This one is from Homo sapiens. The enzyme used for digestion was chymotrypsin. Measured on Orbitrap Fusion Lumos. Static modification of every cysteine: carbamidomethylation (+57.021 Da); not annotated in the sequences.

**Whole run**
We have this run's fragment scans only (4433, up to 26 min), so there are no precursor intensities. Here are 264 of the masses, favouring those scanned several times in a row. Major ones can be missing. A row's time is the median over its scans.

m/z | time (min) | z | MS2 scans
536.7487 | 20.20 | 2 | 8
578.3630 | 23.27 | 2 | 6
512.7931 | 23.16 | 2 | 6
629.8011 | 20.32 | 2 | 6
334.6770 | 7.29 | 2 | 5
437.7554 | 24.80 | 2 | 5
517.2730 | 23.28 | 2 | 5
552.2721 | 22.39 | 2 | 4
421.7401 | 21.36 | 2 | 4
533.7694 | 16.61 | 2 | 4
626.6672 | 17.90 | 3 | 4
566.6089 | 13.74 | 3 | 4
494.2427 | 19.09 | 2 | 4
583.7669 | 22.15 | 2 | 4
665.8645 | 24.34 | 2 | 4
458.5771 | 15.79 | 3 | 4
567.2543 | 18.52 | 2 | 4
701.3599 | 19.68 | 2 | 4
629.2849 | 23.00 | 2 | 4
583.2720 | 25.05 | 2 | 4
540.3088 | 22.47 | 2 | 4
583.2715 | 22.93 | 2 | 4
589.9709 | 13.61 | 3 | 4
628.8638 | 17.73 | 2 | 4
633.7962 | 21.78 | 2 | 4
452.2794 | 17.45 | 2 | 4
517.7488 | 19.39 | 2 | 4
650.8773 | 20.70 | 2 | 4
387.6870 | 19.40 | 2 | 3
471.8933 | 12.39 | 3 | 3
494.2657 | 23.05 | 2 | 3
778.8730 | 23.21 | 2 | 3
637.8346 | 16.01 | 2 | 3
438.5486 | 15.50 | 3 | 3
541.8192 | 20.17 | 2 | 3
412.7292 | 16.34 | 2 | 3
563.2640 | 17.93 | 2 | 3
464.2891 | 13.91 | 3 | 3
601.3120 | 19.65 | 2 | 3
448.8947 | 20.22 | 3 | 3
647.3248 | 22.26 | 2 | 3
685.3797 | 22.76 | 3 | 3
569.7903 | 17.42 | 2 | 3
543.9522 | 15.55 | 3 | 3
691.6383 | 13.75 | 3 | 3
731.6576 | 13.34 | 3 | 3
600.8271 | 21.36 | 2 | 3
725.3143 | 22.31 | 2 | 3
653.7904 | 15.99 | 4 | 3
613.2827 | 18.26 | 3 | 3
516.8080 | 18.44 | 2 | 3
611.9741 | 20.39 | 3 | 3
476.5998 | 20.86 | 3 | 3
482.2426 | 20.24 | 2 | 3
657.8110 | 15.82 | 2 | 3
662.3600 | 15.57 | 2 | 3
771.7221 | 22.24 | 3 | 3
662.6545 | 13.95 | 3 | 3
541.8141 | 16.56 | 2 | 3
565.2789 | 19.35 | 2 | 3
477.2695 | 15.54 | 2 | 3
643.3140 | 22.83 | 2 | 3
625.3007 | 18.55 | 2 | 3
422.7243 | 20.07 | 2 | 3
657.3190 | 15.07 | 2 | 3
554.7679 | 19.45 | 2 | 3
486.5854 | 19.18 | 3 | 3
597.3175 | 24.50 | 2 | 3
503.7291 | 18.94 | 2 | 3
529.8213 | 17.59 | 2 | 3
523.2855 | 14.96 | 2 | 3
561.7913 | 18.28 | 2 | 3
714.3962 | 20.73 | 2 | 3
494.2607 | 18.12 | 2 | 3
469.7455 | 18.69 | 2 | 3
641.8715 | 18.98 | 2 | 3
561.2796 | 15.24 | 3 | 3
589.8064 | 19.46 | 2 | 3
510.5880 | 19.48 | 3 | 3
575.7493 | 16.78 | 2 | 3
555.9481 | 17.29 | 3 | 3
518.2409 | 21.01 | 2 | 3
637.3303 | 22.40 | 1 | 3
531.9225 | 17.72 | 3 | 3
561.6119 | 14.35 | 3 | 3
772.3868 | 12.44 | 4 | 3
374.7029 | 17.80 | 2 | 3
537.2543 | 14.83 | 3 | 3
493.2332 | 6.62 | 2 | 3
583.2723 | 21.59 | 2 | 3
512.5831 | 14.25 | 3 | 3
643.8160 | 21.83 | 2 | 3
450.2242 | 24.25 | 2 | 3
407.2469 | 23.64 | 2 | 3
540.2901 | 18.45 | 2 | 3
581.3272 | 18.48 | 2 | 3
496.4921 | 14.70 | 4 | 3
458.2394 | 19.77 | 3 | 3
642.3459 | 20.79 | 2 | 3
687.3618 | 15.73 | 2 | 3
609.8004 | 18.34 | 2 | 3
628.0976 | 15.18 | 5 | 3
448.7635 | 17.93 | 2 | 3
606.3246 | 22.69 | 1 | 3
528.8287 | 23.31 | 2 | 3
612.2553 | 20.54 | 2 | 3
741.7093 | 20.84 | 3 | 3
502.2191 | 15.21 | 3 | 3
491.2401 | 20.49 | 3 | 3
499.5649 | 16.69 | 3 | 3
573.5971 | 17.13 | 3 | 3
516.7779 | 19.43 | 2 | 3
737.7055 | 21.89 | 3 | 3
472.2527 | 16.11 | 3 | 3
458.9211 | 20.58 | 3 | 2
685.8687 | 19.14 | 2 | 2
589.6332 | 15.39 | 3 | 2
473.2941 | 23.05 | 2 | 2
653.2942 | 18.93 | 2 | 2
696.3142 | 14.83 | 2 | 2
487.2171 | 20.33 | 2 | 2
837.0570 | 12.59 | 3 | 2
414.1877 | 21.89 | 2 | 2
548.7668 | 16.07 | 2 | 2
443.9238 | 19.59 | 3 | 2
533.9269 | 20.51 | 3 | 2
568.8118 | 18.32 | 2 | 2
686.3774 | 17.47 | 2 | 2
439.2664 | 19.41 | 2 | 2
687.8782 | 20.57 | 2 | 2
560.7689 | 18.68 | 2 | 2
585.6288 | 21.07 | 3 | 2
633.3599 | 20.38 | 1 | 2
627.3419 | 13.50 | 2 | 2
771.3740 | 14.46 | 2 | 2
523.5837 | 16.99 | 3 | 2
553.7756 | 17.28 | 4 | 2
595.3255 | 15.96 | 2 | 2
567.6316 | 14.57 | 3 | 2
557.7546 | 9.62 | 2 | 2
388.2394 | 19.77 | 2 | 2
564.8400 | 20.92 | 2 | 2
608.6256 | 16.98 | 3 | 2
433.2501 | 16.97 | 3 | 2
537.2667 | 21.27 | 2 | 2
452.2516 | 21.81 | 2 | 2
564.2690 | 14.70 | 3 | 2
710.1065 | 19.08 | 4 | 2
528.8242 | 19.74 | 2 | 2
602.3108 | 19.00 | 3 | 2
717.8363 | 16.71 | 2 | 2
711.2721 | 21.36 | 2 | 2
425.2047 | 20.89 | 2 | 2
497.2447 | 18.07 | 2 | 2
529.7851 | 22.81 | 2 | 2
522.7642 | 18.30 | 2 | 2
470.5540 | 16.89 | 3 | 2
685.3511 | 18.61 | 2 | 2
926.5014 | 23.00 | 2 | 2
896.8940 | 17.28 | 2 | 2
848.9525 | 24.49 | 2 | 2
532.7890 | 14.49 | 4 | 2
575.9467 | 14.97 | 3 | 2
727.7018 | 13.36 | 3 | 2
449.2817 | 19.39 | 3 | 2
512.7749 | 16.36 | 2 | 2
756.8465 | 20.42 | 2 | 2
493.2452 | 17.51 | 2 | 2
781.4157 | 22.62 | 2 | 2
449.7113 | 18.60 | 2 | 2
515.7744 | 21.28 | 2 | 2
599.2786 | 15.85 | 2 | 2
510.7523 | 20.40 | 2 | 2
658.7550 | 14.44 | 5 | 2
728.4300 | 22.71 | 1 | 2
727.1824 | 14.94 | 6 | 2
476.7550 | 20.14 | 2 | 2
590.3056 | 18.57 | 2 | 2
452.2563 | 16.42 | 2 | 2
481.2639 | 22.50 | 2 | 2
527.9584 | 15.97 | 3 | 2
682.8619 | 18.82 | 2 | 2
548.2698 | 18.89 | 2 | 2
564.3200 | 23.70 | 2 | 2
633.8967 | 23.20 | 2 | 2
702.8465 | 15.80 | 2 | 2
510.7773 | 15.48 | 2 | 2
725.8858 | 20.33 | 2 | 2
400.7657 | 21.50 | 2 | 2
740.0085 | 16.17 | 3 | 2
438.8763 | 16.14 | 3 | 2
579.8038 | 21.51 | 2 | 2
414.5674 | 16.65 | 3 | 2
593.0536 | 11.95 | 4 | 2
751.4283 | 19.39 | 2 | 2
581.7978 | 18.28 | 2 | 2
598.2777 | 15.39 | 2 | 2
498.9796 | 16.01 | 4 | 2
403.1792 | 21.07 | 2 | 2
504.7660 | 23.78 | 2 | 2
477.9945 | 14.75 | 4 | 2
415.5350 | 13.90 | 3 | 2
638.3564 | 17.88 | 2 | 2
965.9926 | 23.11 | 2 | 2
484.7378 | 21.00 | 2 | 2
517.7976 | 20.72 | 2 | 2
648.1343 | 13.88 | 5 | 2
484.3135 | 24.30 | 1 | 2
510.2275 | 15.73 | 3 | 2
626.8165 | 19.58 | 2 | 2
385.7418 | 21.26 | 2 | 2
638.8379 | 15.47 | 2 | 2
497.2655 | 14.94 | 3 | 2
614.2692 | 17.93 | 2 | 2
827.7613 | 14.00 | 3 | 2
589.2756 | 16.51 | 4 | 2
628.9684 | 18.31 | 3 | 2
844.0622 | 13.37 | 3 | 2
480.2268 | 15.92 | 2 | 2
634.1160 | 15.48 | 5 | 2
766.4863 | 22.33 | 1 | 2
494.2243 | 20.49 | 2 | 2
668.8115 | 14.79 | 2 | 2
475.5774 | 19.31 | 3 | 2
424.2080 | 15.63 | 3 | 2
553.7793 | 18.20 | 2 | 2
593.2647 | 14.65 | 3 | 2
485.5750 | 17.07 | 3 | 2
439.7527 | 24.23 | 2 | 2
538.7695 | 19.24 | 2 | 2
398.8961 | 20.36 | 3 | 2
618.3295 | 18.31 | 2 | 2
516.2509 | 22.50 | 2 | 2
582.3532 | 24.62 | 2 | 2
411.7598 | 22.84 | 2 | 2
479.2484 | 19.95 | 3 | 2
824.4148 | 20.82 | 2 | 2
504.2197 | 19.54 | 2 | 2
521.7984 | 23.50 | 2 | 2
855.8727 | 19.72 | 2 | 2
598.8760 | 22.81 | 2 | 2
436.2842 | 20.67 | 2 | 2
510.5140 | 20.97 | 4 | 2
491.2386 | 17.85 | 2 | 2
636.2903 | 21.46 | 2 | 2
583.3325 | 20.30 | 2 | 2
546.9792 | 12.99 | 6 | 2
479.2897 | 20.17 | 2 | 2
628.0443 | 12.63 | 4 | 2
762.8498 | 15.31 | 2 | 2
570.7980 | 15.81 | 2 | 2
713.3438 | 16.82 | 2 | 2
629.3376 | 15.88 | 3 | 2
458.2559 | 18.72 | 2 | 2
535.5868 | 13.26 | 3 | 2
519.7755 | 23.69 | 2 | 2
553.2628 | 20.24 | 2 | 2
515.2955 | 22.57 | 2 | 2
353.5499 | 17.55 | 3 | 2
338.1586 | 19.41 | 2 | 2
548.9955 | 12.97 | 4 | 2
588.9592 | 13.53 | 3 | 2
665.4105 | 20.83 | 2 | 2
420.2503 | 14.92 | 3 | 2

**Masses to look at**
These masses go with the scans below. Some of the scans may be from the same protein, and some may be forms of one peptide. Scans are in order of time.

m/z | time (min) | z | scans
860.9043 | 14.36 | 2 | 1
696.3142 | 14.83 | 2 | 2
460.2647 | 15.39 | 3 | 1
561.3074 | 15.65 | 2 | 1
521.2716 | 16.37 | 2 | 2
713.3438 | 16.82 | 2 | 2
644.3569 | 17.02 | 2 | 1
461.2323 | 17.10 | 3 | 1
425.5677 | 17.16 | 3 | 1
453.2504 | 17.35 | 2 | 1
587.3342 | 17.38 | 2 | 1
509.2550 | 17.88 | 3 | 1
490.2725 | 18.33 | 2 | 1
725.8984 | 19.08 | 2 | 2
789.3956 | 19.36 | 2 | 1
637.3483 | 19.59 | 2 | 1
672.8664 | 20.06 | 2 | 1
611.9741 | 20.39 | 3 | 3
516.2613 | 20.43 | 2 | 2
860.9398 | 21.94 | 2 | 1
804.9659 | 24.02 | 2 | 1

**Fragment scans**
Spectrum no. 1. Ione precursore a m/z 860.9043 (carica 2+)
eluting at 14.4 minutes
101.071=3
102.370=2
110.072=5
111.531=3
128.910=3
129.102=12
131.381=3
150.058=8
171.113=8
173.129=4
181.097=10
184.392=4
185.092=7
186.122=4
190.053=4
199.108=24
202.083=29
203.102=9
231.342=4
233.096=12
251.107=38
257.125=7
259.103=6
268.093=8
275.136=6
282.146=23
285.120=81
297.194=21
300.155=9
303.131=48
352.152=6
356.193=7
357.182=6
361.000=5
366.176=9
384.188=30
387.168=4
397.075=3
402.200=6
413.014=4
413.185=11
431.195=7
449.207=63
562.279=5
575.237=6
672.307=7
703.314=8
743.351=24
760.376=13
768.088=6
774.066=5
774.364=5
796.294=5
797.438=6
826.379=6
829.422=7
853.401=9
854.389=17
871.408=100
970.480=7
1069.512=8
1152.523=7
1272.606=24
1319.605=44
What each peak is:
ion	m/z
y1	150.058
y2	251.107
y3	352.152
y4	449.207
y12	1319.605
y14++	760.376
b2	202.083
b3	303.131
b4	402.200
b12	1272.606
y2-H2O	233.096
y4-H2O	431.195
b3-H2O	285.120
b4-H2O	384.188
a3	275.136
internal PT-CO	171.113
internal PT-H2O	181.097
internal TT-H2O	185.092
internal PT	199.108
internal TT	203.102
internal PTT-H2O	282.146
internal PAK	297.194
internal PTT	300.155
imm(Q)	101.071
Top candidate: SNTVPAKSCQAQPTTM [highly likely]
From: Kappa-casein (CSN3, P02668, Bos taurus), a common contaminant

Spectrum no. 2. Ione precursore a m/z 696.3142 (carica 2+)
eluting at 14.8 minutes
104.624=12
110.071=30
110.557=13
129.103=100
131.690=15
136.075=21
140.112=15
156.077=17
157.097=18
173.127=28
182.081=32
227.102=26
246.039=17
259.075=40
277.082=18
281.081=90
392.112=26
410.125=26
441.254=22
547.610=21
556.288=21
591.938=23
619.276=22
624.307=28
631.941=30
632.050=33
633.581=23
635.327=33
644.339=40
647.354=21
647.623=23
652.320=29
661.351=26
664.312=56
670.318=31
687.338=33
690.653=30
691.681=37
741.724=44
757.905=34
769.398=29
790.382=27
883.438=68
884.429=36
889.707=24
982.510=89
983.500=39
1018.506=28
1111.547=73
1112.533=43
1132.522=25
What each peak is:
ion	m/z
y2	281.081
y3	410.125
b4	441.254
b7	670.318
b8	769.398
b9	883.438
b10	982.510
b11	1111.547
b11++	556.288
y3-H2O	392.112
b7-H2O	652.320
prec-CH4SO++	664.312
Top candidate: RGQVGGDVNVEM[Oxidation]D [almost certain]
From: Keratin, type I cytoskeletal 14 (KRT14, P02533) (or a close relative), a common contaminant

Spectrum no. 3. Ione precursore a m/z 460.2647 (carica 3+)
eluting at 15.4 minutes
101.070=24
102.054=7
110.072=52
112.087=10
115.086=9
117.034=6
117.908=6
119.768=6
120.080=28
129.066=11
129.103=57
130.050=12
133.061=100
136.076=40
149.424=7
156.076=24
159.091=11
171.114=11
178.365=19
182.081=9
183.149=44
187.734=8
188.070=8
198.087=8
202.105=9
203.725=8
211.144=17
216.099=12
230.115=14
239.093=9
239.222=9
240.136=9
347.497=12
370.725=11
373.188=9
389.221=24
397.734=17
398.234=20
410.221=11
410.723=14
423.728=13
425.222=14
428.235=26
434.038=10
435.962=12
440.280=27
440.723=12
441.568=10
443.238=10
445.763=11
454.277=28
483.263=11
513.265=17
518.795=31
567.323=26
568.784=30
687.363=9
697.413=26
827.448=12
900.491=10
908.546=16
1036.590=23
What each peak is:
ion	m/z
y1	133.061
b6	697.413
b7++	397.734
b8++	454.277
b9	1036.590
b9++	518.795
b10++	567.323
b7-NH3++	389.221
b8-NH3++	445.763
imm(Q)	101.070
imm(E)	102.054
imm(R-NH3)	112.087
Top candidate: GKRINQPIEPLN [almost certain]
From: Cilia- and flagella-associated protein 90 (CFAP90, A4QMS7)

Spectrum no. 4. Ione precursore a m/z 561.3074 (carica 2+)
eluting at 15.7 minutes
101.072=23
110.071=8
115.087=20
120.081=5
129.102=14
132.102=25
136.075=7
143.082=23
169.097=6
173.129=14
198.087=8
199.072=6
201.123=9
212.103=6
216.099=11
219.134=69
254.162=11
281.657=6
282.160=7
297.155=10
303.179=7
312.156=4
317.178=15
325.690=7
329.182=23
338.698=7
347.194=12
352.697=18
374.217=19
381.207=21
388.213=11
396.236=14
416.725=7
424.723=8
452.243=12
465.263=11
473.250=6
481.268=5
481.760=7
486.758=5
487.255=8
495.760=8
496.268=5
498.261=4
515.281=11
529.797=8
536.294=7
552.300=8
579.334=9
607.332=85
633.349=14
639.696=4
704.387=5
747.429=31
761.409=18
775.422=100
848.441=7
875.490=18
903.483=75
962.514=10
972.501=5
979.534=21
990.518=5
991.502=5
What each peak is:
ion	m/z
y1	132.102
y2	219.134
y3	347.194
y5	515.281
y9	979.534
b2	143.082
b4	396.236
b6	607.332
b7	704.387
b7++	352.697
b8	775.422
b8++	388.213
b9	903.483
b9++	452.243
b10	990.518
b10++	495.760
y2-H2O	201.123
y3-H2O	329.182
y5-NH3	498.261
y9-NH3	962.514
y9-H2O++	481.268
y9-NH3++	481.760
b10-H2O	972.501
b10-H2O++	486.758
a2	115.087
a6	579.334
a8	747.429
a9	875.490
prec-H2O++	552.300
internal AP	169.097
internal QS-H2O	198.087
internal PN	212.103
internal QS	216.099
internal PR	254.162
internal PAQ	297.155
internal PRPNPA	633.349
imm(Q)	101.072
Top candidate: AAPRPNPAQSL [almost certain]
From: Sperm acrosome developmental regulator (SPACDR, Q8IZ16)

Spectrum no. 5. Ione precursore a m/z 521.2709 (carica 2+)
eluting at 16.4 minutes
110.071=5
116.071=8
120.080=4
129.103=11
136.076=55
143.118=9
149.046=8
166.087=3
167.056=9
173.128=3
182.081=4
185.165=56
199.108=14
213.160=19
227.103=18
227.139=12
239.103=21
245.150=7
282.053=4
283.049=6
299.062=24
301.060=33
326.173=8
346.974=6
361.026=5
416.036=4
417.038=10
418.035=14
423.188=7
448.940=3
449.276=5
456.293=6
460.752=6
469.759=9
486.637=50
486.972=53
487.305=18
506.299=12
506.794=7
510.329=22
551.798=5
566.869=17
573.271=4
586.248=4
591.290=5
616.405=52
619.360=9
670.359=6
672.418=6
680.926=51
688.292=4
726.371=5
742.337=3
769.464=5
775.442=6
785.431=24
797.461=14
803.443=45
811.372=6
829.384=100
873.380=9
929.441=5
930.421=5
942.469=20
What each peak is:
ion	m/z
y2	239.103
y4	423.188
y5	586.248
y7	829.384
y8	942.469
b2	213.160
b4	456.293
b5	619.360
b7	803.443
y7-H2O	811.372
b7-H2O	785.431
a2	185.165
a7	775.442
imm(Y)	136.076
Top candidate: VLSRYPSYG [almost certain]
From: Kappa-casein (CSN3, P02668, Bos taurus), a common contaminant

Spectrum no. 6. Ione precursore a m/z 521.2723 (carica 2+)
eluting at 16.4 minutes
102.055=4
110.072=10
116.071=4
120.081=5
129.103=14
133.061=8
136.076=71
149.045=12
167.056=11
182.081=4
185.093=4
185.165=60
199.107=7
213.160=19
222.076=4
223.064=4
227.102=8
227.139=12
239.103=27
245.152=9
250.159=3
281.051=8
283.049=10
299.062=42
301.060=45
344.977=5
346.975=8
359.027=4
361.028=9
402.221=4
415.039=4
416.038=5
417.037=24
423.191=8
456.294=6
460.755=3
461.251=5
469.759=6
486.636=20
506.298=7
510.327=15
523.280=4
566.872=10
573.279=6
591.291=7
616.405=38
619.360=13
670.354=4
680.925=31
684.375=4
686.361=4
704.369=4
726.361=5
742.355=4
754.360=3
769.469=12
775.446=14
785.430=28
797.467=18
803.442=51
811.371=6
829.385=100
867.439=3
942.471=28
Same precursor as scan 5 and at about the same time. Shared peaks include scan 5's b2, b4, b5, b7, y2, y4, y7 and y8.
What each peak is:
ion	m/z
y2	239.103
y4	423.191
y6	742.355
y7	829.385
y8	942.471
b2	213.160
b4	456.294
b5	619.360
b7	803.442
b7++	402.221
y7-H2O	811.371
b7-H2O	785.430
a2	185.165
a7	775.446
internal PS	185.093
imm(Y)	136.076
Top candidate: VLSRYPSYG [almost certain]
From: Kappa-casein (CSN3, P02668, Bos taurus), a common contaminant

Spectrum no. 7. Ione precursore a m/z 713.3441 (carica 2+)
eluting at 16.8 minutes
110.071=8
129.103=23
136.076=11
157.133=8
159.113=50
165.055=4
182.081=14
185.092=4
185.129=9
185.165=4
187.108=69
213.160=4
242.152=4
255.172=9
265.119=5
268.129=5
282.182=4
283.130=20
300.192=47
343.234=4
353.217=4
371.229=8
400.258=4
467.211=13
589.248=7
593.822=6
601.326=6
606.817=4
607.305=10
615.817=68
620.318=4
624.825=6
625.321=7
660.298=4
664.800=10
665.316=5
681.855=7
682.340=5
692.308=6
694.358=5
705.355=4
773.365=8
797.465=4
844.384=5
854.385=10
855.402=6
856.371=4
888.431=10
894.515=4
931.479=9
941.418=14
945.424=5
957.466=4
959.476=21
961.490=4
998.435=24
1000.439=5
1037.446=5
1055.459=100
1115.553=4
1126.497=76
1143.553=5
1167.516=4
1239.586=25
What each peak is:
ion	m/z
y1	182.081
y2	283.130
y4	467.211
y6	694.358
y7	854.385
y8	941.418
y9	998.435
y10	1055.459
y11	1126.497
y12	1239.586
b2	187.108
b3	300.192
b4	371.229
b9	888.431
b10	959.476
b12	1143.553
y2-H2O	265.119
y10-H2O	1037.446
b3-H2O	282.182
b4-H2O	353.217
a2	159.113
a4	343.234
a10	931.479
internal LA-CO	157.133
internal PS	185.092
internal LA	185.129
internal VL-CO	185.165
internal VL	213.160
internal LAG	242.152
imm(Y)	136.076
Top candidate: SVLAGGSCRAPSTY [almost certain]
From: Keratin, type I cytoskeletal 14 (KRT14, P02533) (or a close relative), a common contaminant

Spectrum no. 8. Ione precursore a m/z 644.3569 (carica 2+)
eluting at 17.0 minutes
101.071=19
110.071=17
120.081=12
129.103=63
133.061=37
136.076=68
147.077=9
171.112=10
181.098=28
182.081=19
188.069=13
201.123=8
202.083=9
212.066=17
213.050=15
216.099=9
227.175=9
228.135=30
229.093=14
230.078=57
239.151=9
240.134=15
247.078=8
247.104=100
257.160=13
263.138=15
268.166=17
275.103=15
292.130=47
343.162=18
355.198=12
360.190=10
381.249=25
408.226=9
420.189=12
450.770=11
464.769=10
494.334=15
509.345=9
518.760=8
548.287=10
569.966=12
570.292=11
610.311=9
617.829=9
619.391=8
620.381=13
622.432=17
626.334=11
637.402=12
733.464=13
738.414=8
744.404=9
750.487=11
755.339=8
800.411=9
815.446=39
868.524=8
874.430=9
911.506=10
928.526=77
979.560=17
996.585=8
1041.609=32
What each peak is:
ion	m/z
y1	133.061
y2	247.104
y3	360.190
y8	868.524
y9	996.585
b2	292.130
b3	420.189
b4	548.287
b6	744.404
b7	815.446
b7++	408.226
b8	928.526
b8++	464.769
b9	1041.609
y2-H2O	229.093
y2-NH3	230.078
y3-NH3	343.162
y9-NH3	979.560
b2-NH3	275.103
b8-NH3	911.506
internal VA	171.112
internal LI	227.175
internal IN	228.135
internal QK	257.160
internal PVA	268.166
internal PVAL	381.249
internal PVALI	494.334
imm(Q)	101.071
imm(Y)	136.076
Top candidate: YQQKPVALINN [almost certain]
From: Kappa-casein (CSN3, P02668, Bos taurus), a common contaminant

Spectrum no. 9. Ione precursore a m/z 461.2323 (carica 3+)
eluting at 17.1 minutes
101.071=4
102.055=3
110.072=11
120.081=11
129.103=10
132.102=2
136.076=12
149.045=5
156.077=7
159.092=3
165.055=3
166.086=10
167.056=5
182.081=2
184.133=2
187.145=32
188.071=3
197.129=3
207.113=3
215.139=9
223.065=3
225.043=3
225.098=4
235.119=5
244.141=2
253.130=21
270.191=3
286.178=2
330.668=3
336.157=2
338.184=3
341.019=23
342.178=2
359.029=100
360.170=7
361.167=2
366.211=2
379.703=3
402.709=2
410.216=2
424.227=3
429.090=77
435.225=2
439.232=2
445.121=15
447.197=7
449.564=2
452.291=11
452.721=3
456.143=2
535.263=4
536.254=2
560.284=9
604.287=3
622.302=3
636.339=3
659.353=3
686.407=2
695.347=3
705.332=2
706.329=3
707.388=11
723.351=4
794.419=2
What each peak is:
ion	m/z
y1	166.086
y3	360.170
y4	447.197
y5	560.284
y6	659.353
y8++	424.227
b2	244.141
b4	535.263
b5	622.302
b6	723.351
b5-H2O	604.287
b6-H2O	705.332
b6-NH3	706.329
b7-H2O++	402.709
a6	695.347
imm(Q)	101.071
imm(H)	110.072
imm(F)	120.081
imm(Y)	136.076
Top candidate: SRYQSTVISHGF [almost certain]
From: Sperm-associated microtubule inner protein 10 (SPMIP10, Q6ZNM6)

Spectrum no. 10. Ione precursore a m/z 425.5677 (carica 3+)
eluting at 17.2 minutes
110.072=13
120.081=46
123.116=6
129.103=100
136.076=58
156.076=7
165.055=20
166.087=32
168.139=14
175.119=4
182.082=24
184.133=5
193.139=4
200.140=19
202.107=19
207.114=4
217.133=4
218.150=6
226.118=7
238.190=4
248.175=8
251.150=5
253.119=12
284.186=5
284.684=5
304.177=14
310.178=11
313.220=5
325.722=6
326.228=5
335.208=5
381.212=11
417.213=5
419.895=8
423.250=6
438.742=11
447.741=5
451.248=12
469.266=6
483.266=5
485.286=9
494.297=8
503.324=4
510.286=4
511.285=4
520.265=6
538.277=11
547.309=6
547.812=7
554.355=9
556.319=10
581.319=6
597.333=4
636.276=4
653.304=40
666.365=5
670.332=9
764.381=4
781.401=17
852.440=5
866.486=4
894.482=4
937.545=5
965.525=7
What each peak is:
ion	m/z
y1	182.082
y2	310.178
y3	381.212
y4	494.297
b2	304.177
b3	451.248
b4	538.277
b5	653.304
b6	781.401
b7	894.482
b7++	447.741
b8	965.525
b8++	483.266
b9++	547.309
b4-H2O	520.265
b5-NH3	636.276
b6-NH3	764.381
b7-H2O++	438.742
a3	423.250
a4	510.286
a7	866.486
prec-NH3+++	419.895
internal AK	200.140
imm(F)	120.081
imm(Y)	136.076
b9++ M+1	547.812
Top candidate: RFFSDKIAKY [almost certain]
From: Kappa-casein (CSN3, P02668, Bos taurus), a common contaminant

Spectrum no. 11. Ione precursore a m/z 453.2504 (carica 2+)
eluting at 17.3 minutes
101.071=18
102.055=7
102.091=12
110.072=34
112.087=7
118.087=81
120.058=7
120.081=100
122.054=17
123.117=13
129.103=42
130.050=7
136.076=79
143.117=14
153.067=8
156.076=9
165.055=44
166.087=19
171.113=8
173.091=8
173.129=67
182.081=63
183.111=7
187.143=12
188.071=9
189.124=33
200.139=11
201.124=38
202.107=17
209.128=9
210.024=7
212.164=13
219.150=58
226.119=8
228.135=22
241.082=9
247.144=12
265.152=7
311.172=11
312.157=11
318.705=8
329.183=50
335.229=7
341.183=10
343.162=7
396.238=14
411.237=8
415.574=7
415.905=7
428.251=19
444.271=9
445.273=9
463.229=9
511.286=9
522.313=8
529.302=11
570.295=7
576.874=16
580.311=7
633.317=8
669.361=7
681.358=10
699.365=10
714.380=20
What each peak is:
ion	m/z
y1	118.087
y2	189.124
b2	201.124
b3	329.183
b4	428.251
b5	529.302
y2-H2O	171.113
b2-H2O	183.111
b3-H2O	311.172
b3-NH3	312.157
b5-H2O	511.286
b7-H2O	699.365
a2	173.129
imm(Q)	101.071
Top candidate: TVQVTSTAV [almost certain]
From: Kappa-casein (CSN3, P02668, Bos taurus), a common contaminant

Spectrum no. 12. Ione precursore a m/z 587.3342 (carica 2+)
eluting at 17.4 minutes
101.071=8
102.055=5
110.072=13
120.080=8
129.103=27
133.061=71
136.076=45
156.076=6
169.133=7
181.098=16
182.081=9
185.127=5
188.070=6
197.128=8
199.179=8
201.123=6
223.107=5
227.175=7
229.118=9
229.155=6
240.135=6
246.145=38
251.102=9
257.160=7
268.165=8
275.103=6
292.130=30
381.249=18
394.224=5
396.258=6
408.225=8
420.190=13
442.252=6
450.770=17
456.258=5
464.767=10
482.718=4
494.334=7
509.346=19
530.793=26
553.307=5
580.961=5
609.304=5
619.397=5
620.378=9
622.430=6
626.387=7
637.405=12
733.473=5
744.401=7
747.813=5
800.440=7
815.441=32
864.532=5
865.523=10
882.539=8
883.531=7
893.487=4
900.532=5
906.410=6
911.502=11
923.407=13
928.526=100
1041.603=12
Relative to scan 8, the neutral mass is about 114.05 Da lighter. Recurring here: that scan's b3, b6, b7, b7++, b8, b8++, b9 and y1. Moved by the same mass: scan 8's y3 to 246.145 (y2 here), y9 to 882.539 (y8 here).
What each peak is:
ion	m/z
y1	133.061
y2	246.145
y6	626.387
y8	882.539
b2	292.130
b3	420.190
b6	744.401
b7	815.441
b7++	408.225
b8	928.526
b8++	464.767
b9	1041.603
y2-NH3	229.118
y8-NH3	865.523
b2-NH3	275.103
b8-NH3	911.502
b8-NH3++	456.258
a8	900.532
internal PV-CO	169.133
internal AL	185.127
internal PV	197.128
internal LI-CO	199.179
internal LI	227.175
internal QK	257.160
internal PVA	268.165
internal PVAL	381.249
internal KPVA	396.258
internal PVALI	494.334
imm(Q)	101.071
imm(Y)	136.076
Top candidate: YQQKPVALIN [almost certain]
From: Kappa-casein (CSN3, P02668, Bos taurus), a common contaminant

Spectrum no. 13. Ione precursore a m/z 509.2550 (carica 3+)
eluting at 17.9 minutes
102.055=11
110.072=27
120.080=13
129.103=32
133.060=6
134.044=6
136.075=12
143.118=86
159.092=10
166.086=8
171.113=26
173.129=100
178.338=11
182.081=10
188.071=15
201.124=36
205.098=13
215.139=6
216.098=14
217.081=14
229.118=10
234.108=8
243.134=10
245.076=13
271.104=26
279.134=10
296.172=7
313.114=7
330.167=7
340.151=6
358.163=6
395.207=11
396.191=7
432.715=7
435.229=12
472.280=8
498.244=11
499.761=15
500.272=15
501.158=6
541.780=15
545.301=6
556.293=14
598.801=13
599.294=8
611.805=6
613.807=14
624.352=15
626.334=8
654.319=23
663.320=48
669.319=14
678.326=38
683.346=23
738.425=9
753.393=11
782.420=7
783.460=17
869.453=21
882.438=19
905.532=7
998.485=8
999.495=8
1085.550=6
What each peak is:
ion	m/z
y1	182.081
y3	395.207
y5	624.352
y6	753.393
y7	882.438
y9++	541.780
y10++	598.801
y11++	663.320
b2	201.124
b3	330.167
y7-H2O++	432.715
y11-H2O++	654.319
a2	173.129
imm(E)	102.055
imm(Y)	136.075
Top candidate: SLENSLEETKGRY [almost certain]
From: Keratin, type I cytoskeletal 14 (KRT14, P02533) (or a close relative), a common contaminant
Probably mixed in: AVEDLESVGKGAVHD [z=3] - y1 134.044, b2 171.113, y2 271.104, y7 683.346, y8 782.420, y9 869.453, b11 1085.550

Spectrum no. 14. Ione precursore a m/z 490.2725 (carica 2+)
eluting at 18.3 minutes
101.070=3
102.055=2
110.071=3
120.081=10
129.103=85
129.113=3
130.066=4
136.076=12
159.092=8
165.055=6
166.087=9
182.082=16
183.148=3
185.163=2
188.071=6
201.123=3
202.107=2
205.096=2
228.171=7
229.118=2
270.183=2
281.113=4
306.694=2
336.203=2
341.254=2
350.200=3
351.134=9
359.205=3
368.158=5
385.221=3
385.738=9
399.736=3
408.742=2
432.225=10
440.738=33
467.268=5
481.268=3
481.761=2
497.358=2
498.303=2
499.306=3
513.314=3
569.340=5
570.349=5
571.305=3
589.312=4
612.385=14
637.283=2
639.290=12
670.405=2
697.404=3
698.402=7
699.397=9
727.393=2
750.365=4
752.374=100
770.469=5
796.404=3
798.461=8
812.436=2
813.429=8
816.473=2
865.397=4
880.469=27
What each peak is:
ion	m/z
y1	182.082
y2	368.158
y4	639.290
y5	752.374
y6	880.469
y6++	440.738
b2	228.171
b3	341.254
b4	497.358
b5	612.385
b5++	306.694
b6	798.461
b6++	399.736
y6-NH3++	432.225
a6	770.469
prec-H2O++	481.268
prec-NH3++	481.761
internal IRD	385.221
internal KIRD	513.314
imm(R)	129.113
imm(Y)	136.076
imm(W)	159.092
Top candidate: VKIRDWY [almost certain]
From: Keratin, type I cytoskeletal 14 (KRT14, P02533) (or a close relative), a common contaminant

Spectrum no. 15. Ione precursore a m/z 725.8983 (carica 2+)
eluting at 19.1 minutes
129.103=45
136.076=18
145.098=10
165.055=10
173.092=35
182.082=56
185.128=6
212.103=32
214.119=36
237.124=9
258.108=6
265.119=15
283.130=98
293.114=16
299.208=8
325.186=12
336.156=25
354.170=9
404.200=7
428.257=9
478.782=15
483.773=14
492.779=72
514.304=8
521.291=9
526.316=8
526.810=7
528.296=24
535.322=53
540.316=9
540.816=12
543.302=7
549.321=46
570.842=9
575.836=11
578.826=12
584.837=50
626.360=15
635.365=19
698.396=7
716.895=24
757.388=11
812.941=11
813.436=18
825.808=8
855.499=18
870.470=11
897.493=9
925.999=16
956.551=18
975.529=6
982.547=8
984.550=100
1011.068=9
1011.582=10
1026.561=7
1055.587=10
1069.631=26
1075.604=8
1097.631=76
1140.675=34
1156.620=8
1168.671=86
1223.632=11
What each peak is:
ion	m/z
y1	182.082
y2	283.130
y3	354.170
y10	1223.632
b7	855.499
b7++	428.257
b8	984.550
b8++	492.779
b9	1097.631
b9++	549.321
b10	1168.671
b10++	584.837
b11++	635.365
y2-H2O	265.119
y3-H2O	336.156
b8-H2O++	483.773
b9-H2O++	540.316
b10-H2O++	575.836
b11-H2O++	626.360
a8	956.551
a10	1140.675
prec-H2O++	716.895
internal AT-CO	145.098
internal AT	173.092
internal IA	185.128
internal EQ	258.108
imm(Y)	136.076
b9-H2O++ M+1	540.816
Top candidate: VKTRLEQEIATY [about even] or IKSRLEQEIATY [about even]
From: Keratin, type I cytoskeletal 14 (KRT14, P02533) (or a close relative), a common contaminant, if the peptide is right

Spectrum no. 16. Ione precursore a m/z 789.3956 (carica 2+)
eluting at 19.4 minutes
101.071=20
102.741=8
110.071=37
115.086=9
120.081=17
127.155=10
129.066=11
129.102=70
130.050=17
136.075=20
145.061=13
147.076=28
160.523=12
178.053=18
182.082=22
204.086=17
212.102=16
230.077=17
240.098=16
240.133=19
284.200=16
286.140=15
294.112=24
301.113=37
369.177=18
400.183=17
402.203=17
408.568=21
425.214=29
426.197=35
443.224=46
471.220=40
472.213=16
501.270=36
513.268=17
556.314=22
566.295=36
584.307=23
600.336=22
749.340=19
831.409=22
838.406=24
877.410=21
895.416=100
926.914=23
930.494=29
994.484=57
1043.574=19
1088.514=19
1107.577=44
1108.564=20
What each peak is:
ion	m/z
y1	147.076
y2	294.112
y7	838.406
y8	895.416
y9	994.484
y10	1107.577
b2	129.066
b4	301.113
b6	471.220
b7	584.307
y1-NH3	130.050
y8-H2O	877.410
y9-CH4SO	930.494
y10-CH4SO	1043.574
b7-H2O	566.295
a2	101.071
a6	443.224
internal GGD	230.077
internal DGL	286.140
Top candidate: AGGDGLLVGSEKVTM[Oxidation]Q [almost certain]
From: Keratin, type I cytoskeletal 14 (KRT14, P02533) (or a close relative), a common contaminant

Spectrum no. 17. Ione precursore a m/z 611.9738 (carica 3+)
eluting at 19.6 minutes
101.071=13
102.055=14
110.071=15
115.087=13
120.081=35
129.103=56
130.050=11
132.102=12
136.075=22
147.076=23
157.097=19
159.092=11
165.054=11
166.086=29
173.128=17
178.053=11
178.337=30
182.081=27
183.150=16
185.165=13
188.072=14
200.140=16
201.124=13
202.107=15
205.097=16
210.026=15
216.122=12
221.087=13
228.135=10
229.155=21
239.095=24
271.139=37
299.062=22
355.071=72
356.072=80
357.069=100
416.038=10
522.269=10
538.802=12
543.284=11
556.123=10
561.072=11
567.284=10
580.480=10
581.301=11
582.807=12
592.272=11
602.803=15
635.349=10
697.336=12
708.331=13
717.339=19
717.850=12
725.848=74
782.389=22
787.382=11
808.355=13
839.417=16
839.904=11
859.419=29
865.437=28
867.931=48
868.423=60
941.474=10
What each peak is:
ion	m/z
y1	166.086
y4	522.269
y5	635.349
y7	865.437
y10++	582.807
y12++	697.336
y13++	725.848
y14++	782.389
y15++	839.417
b2	157.097
b3	271.139
y13-NH3++	717.339
a2	129.103
imm(E)	102.055
imm(F)	120.081
Top candidate: VGNLGNN[Deamidated]GNKTELERAF [highly likely] or VGNLGN[Deamidated]NGNKTELERAF [less likely]
From: Serine/arginine-rich splicing factor 3 (SRSF3, P84103)

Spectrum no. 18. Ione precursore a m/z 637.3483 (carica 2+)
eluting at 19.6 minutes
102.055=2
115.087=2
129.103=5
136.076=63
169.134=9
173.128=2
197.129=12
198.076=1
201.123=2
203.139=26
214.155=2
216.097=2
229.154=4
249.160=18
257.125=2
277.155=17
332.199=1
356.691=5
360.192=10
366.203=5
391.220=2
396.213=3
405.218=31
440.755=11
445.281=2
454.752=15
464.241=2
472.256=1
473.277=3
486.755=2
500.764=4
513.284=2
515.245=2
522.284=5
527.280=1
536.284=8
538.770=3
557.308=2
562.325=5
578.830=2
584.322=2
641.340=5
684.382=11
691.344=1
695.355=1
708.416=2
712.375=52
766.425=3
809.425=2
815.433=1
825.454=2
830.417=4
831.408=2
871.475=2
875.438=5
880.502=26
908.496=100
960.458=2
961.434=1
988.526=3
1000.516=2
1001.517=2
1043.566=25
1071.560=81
What each peak is:
ion	m/z
y2	203.139
y3	366.203
y5	562.325
b5	513.284
b6	584.322
b7	641.340
b8	712.375
b8++	356.691
b9	809.425
b9++	405.218
b10	908.496
b10++	454.752
b11	1071.560
b11++	536.284
b8-NH3	695.355
b9-H2O++	396.213
b11-H2O++	527.280
a8	684.382
a10	880.502
a11	1043.566
internal PV-CO	169.134
internal PV	197.129
internal YL-CO	249.160
internal GAGA	257.125
internal YL	277.155
internal PVY	360.192
internal PVYL	473.277
imm(E)	102.055
imm(Y)	136.076
Top candidate: AERVGAGAPVYLA [almost certain]
From: Histone H2AX (H2AX, P16104) (or a close relative)

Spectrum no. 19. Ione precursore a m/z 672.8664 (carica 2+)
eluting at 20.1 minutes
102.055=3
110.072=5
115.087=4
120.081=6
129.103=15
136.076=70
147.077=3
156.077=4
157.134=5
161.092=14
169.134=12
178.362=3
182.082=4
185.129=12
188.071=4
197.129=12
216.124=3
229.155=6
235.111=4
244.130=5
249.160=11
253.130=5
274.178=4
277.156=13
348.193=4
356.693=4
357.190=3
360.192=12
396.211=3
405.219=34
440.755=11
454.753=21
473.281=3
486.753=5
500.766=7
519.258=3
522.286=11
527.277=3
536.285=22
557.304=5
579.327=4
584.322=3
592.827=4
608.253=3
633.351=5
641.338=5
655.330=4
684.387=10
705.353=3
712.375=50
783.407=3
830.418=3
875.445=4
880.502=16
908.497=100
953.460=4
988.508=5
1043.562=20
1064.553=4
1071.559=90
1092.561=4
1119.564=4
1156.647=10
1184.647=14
Compared with scan 18, this peptide measures about 71.04 Da heavier. The peaks in common include that scan's b7, b8, b8++, b9++, b10, b10++, b11 and b11++. Shifted by that mass: scan 18's y2 to 274.178 (y3 here).
What each peak is:
ion	m/z
y2	161.092
y3	274.178
b3	357.190
b6	584.322
b7	641.338
b8	712.375
b8++	356.693
b9++	405.219
b10	908.497
b10++	454.753
b11	1071.559
b11++	536.285
b12	1184.647
b12++	592.827
b9-H2O++	396.211
b11-H2O++	527.277
a10	880.502
a11	1043.562
a12	1156.647
internal LA-CO	157.134
internal PV-CO	169.134
internal LA	185.129
internal PV	197.129
internal YL-CO	249.160
internal YL	277.156
internal YLA	348.193
internal PVY	360.192
internal PVYL	473.281
imm(E)	102.055
imm(Y)	136.076
Top candidate: AERVGAGAPVYLAA [almost certain]
From: Histone H2AX (H2AX, P16104) (or a close relative)

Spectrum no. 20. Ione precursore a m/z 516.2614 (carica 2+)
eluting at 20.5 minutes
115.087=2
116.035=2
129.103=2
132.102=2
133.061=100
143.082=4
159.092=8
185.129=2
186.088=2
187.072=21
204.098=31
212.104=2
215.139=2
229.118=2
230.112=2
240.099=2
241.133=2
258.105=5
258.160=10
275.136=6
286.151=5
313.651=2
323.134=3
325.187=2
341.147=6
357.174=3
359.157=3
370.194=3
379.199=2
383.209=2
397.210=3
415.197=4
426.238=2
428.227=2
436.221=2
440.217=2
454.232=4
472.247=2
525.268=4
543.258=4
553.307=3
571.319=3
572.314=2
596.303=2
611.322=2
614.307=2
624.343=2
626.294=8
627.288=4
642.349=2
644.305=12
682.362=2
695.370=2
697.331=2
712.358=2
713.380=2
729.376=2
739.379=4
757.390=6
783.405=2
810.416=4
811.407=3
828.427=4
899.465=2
What each peak is:
ion	m/z
y1	133.061
y2	204.098
y3	275.136
b4	543.258
b5	644.305
b6	757.390
b7	828.427
b8	899.465
y1-NH3	116.035
y2-H2O	186.088
y2-NH3	187.072
b5-H2O	626.294
b6-H2O	739.379
b7-H2O	810.416
b7-NH3	811.407
a2	258.160
internal AA-CO	115.087
internal AA	143.082
internal LA	185.129
internal TL	215.139
internal QET-H2O	341.147
internal QET	359.157
imm(W)	159.092
Top candidate: WVQETLAAN [almost certain]
From: Chymotrypsinogen B (P00767, Bos taurus), a common contaminant

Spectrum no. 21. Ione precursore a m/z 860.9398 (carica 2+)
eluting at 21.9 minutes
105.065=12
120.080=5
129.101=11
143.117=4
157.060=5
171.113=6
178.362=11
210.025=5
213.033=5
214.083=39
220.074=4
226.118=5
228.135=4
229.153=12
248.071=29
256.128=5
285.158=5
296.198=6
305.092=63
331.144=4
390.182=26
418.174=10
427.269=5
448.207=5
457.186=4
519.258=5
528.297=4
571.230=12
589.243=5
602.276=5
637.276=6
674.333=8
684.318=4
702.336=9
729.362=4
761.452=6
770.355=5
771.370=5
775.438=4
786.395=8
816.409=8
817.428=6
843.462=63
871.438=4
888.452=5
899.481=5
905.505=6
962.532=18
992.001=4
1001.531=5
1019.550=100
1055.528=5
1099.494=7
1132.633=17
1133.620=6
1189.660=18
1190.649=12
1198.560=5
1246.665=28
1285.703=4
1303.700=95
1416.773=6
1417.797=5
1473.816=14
What each peak is:
ion	m/z
y7	761.452
y9	905.505
y10	962.532
y11	1019.550
y12	1132.633
y13	1189.660
y14	1246.665
y15	1303.700
y16	1416.773
y17	1473.816
y18++	817.428
b2	248.071
b3	305.092
b4	418.174
b7	589.243
b8	702.336
b14++	602.276
y11-H2O	1001.531
y15-H2O	1285.703
b5-H2O	457.186
b7-H2O	571.230
b8-H2O	684.318
b18-H2O++	786.395
a2	220.074
a4	390.182
a8	674.333
internal GI-CO	143.117
internal GI	171.113
internal GIG	228.135
internal GIGG	285.158
internal CGI	331.144
Top candidate: SCGIGGGIGGGSSRISSVL [almost certain]
From: Keratin, type I cytoskeletal 14 (KRT14, P02533) (or a close relative), a common contaminant

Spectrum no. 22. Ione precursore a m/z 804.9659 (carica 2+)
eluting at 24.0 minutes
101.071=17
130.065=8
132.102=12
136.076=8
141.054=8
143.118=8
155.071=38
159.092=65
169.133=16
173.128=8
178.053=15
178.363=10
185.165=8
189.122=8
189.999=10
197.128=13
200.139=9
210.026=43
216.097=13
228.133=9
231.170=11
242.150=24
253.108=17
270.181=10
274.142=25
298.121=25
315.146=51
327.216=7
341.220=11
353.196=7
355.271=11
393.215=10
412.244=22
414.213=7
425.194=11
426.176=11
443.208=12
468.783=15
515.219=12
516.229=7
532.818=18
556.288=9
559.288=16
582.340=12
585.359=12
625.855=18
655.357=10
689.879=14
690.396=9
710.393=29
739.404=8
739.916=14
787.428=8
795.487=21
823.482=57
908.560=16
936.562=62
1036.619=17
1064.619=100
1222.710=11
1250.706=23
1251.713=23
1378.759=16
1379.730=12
What each peak is:
ion	m/z
y1	132.102
y2	231.170
b3	327.216
b6	582.340
b7	710.393
b8	823.482
b8++	412.244
b9	936.562
b9++	468.783
b10	1064.619
b10++	532.818
b11	1250.706
b11++	625.855
b12	1378.759
b12++	689.879
b13++	739.404
y3-H2O	341.220
a2	143.118
a8	795.487
a10	1036.619
a11	1222.710
internal QV-CO	200.139
internal QV	228.133
internal QI	242.150
internal QW	315.146
internal WQV	414.213
internal LQWQ	556.288
imm(Q)	101.071
imm(W)	159.092
b11 M+1	1251.713
Top candidate: AVRSPAQILQWQVL [almost certain]
From: Kappa-casein (CSN3, P02668, Bos taurus), a common contaminant

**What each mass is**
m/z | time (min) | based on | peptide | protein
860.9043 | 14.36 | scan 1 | SNTVPAKSCQAQPTTM | CSN3 of Bos taurus, a contaminant
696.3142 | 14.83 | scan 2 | RGQVGGDVNVEM[Oxidation]D | KRT14 (or a close relative), a contaminant
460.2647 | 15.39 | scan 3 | GKRINQPIEPLN | CFAP90
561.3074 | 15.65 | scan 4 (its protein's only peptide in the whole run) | AAPRPNPAQSL | SPACDR (rests on one peptide)
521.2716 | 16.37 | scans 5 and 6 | VLSRYPSYG | CSN3 of Bos taurus, a contaminant
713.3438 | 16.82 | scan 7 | SVLAGGSCRAPSTY | KRT14 (or a close relative), a contaminant
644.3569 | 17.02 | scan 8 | YQQKPVALINN | CSN3 of Bos taurus, a contaminant
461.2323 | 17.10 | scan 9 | SRYQSTVISHGF | SPMIP10
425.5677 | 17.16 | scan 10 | RFFSDKIAKY | CSN3 of Bos taurus, a contaminant
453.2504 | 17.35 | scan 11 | TVQVTSTAV | CSN3 of Bos taurus, a contaminant
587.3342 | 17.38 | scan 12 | YQQKPVALIN | CSN3 of Bos taurus, a contaminant
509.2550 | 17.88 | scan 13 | SLENSLEETKGRY | KRT14 (or a close relative), a contaminant
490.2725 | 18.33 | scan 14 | VKIRDWY | KRT14 (or a close relative), a contaminant
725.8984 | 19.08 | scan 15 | VKTRLEQEIATY (uncertain) | KRT14 (or a close relative), a contaminant, if the peptide is right
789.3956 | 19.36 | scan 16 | AGGDGLLVGSEKVTM[Oxidation]Q | KRT14 (or a close relative), a contaminant
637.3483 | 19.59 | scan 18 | AERVGAGAPVYLA | H2AX (or a close relative)
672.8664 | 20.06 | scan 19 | AERVGAGAPVYLAA | H2AX (or a close relative)
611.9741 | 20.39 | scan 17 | VGNLGNN[Deamidated]GNKTELERAF (site uncertain) | SRSF3
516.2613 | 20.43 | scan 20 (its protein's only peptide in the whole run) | WVQETLAAN | Chymotrypsinogen B (P00767) of Bos taurus, a contaminant (rests on one peptide)
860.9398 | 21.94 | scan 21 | SCGIGGGIGGGSSRISSVL | KRT14 (or a close relative), a contaminant
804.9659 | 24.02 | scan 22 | AVRSPAQILQWQVL | CSN3 of Bos taurus, a contaminant

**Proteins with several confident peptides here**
- Scans 1, 5, 6, 8, 10, 11, 12 and 22: 7 peptides of Kappa-casein (CSN3, P02668, Bos taurus), a common contaminant. These scans cover residues 37-46, 52-60, 64-74, 87-116 and 182-190 of its 190 residues.
- Scans 2, 7, 13, 14, 16 and 21: 6 peptides of Keratin, type I cytoskeletal 14 (KRT14, P02533), a common contaminant. These scans cover residues 17-46, 105-120, 145-151, 261-273 and 354-366 of its 472 residues. 5 of the peptides could also come from a close relative. Scan 15 may belong here too.
- Scans 18 and 19: 2 peptides of Histone H2AX (H2AX, P16104). These scans cover residues 41-54 of its 143 residues. Each could also come from a close relative.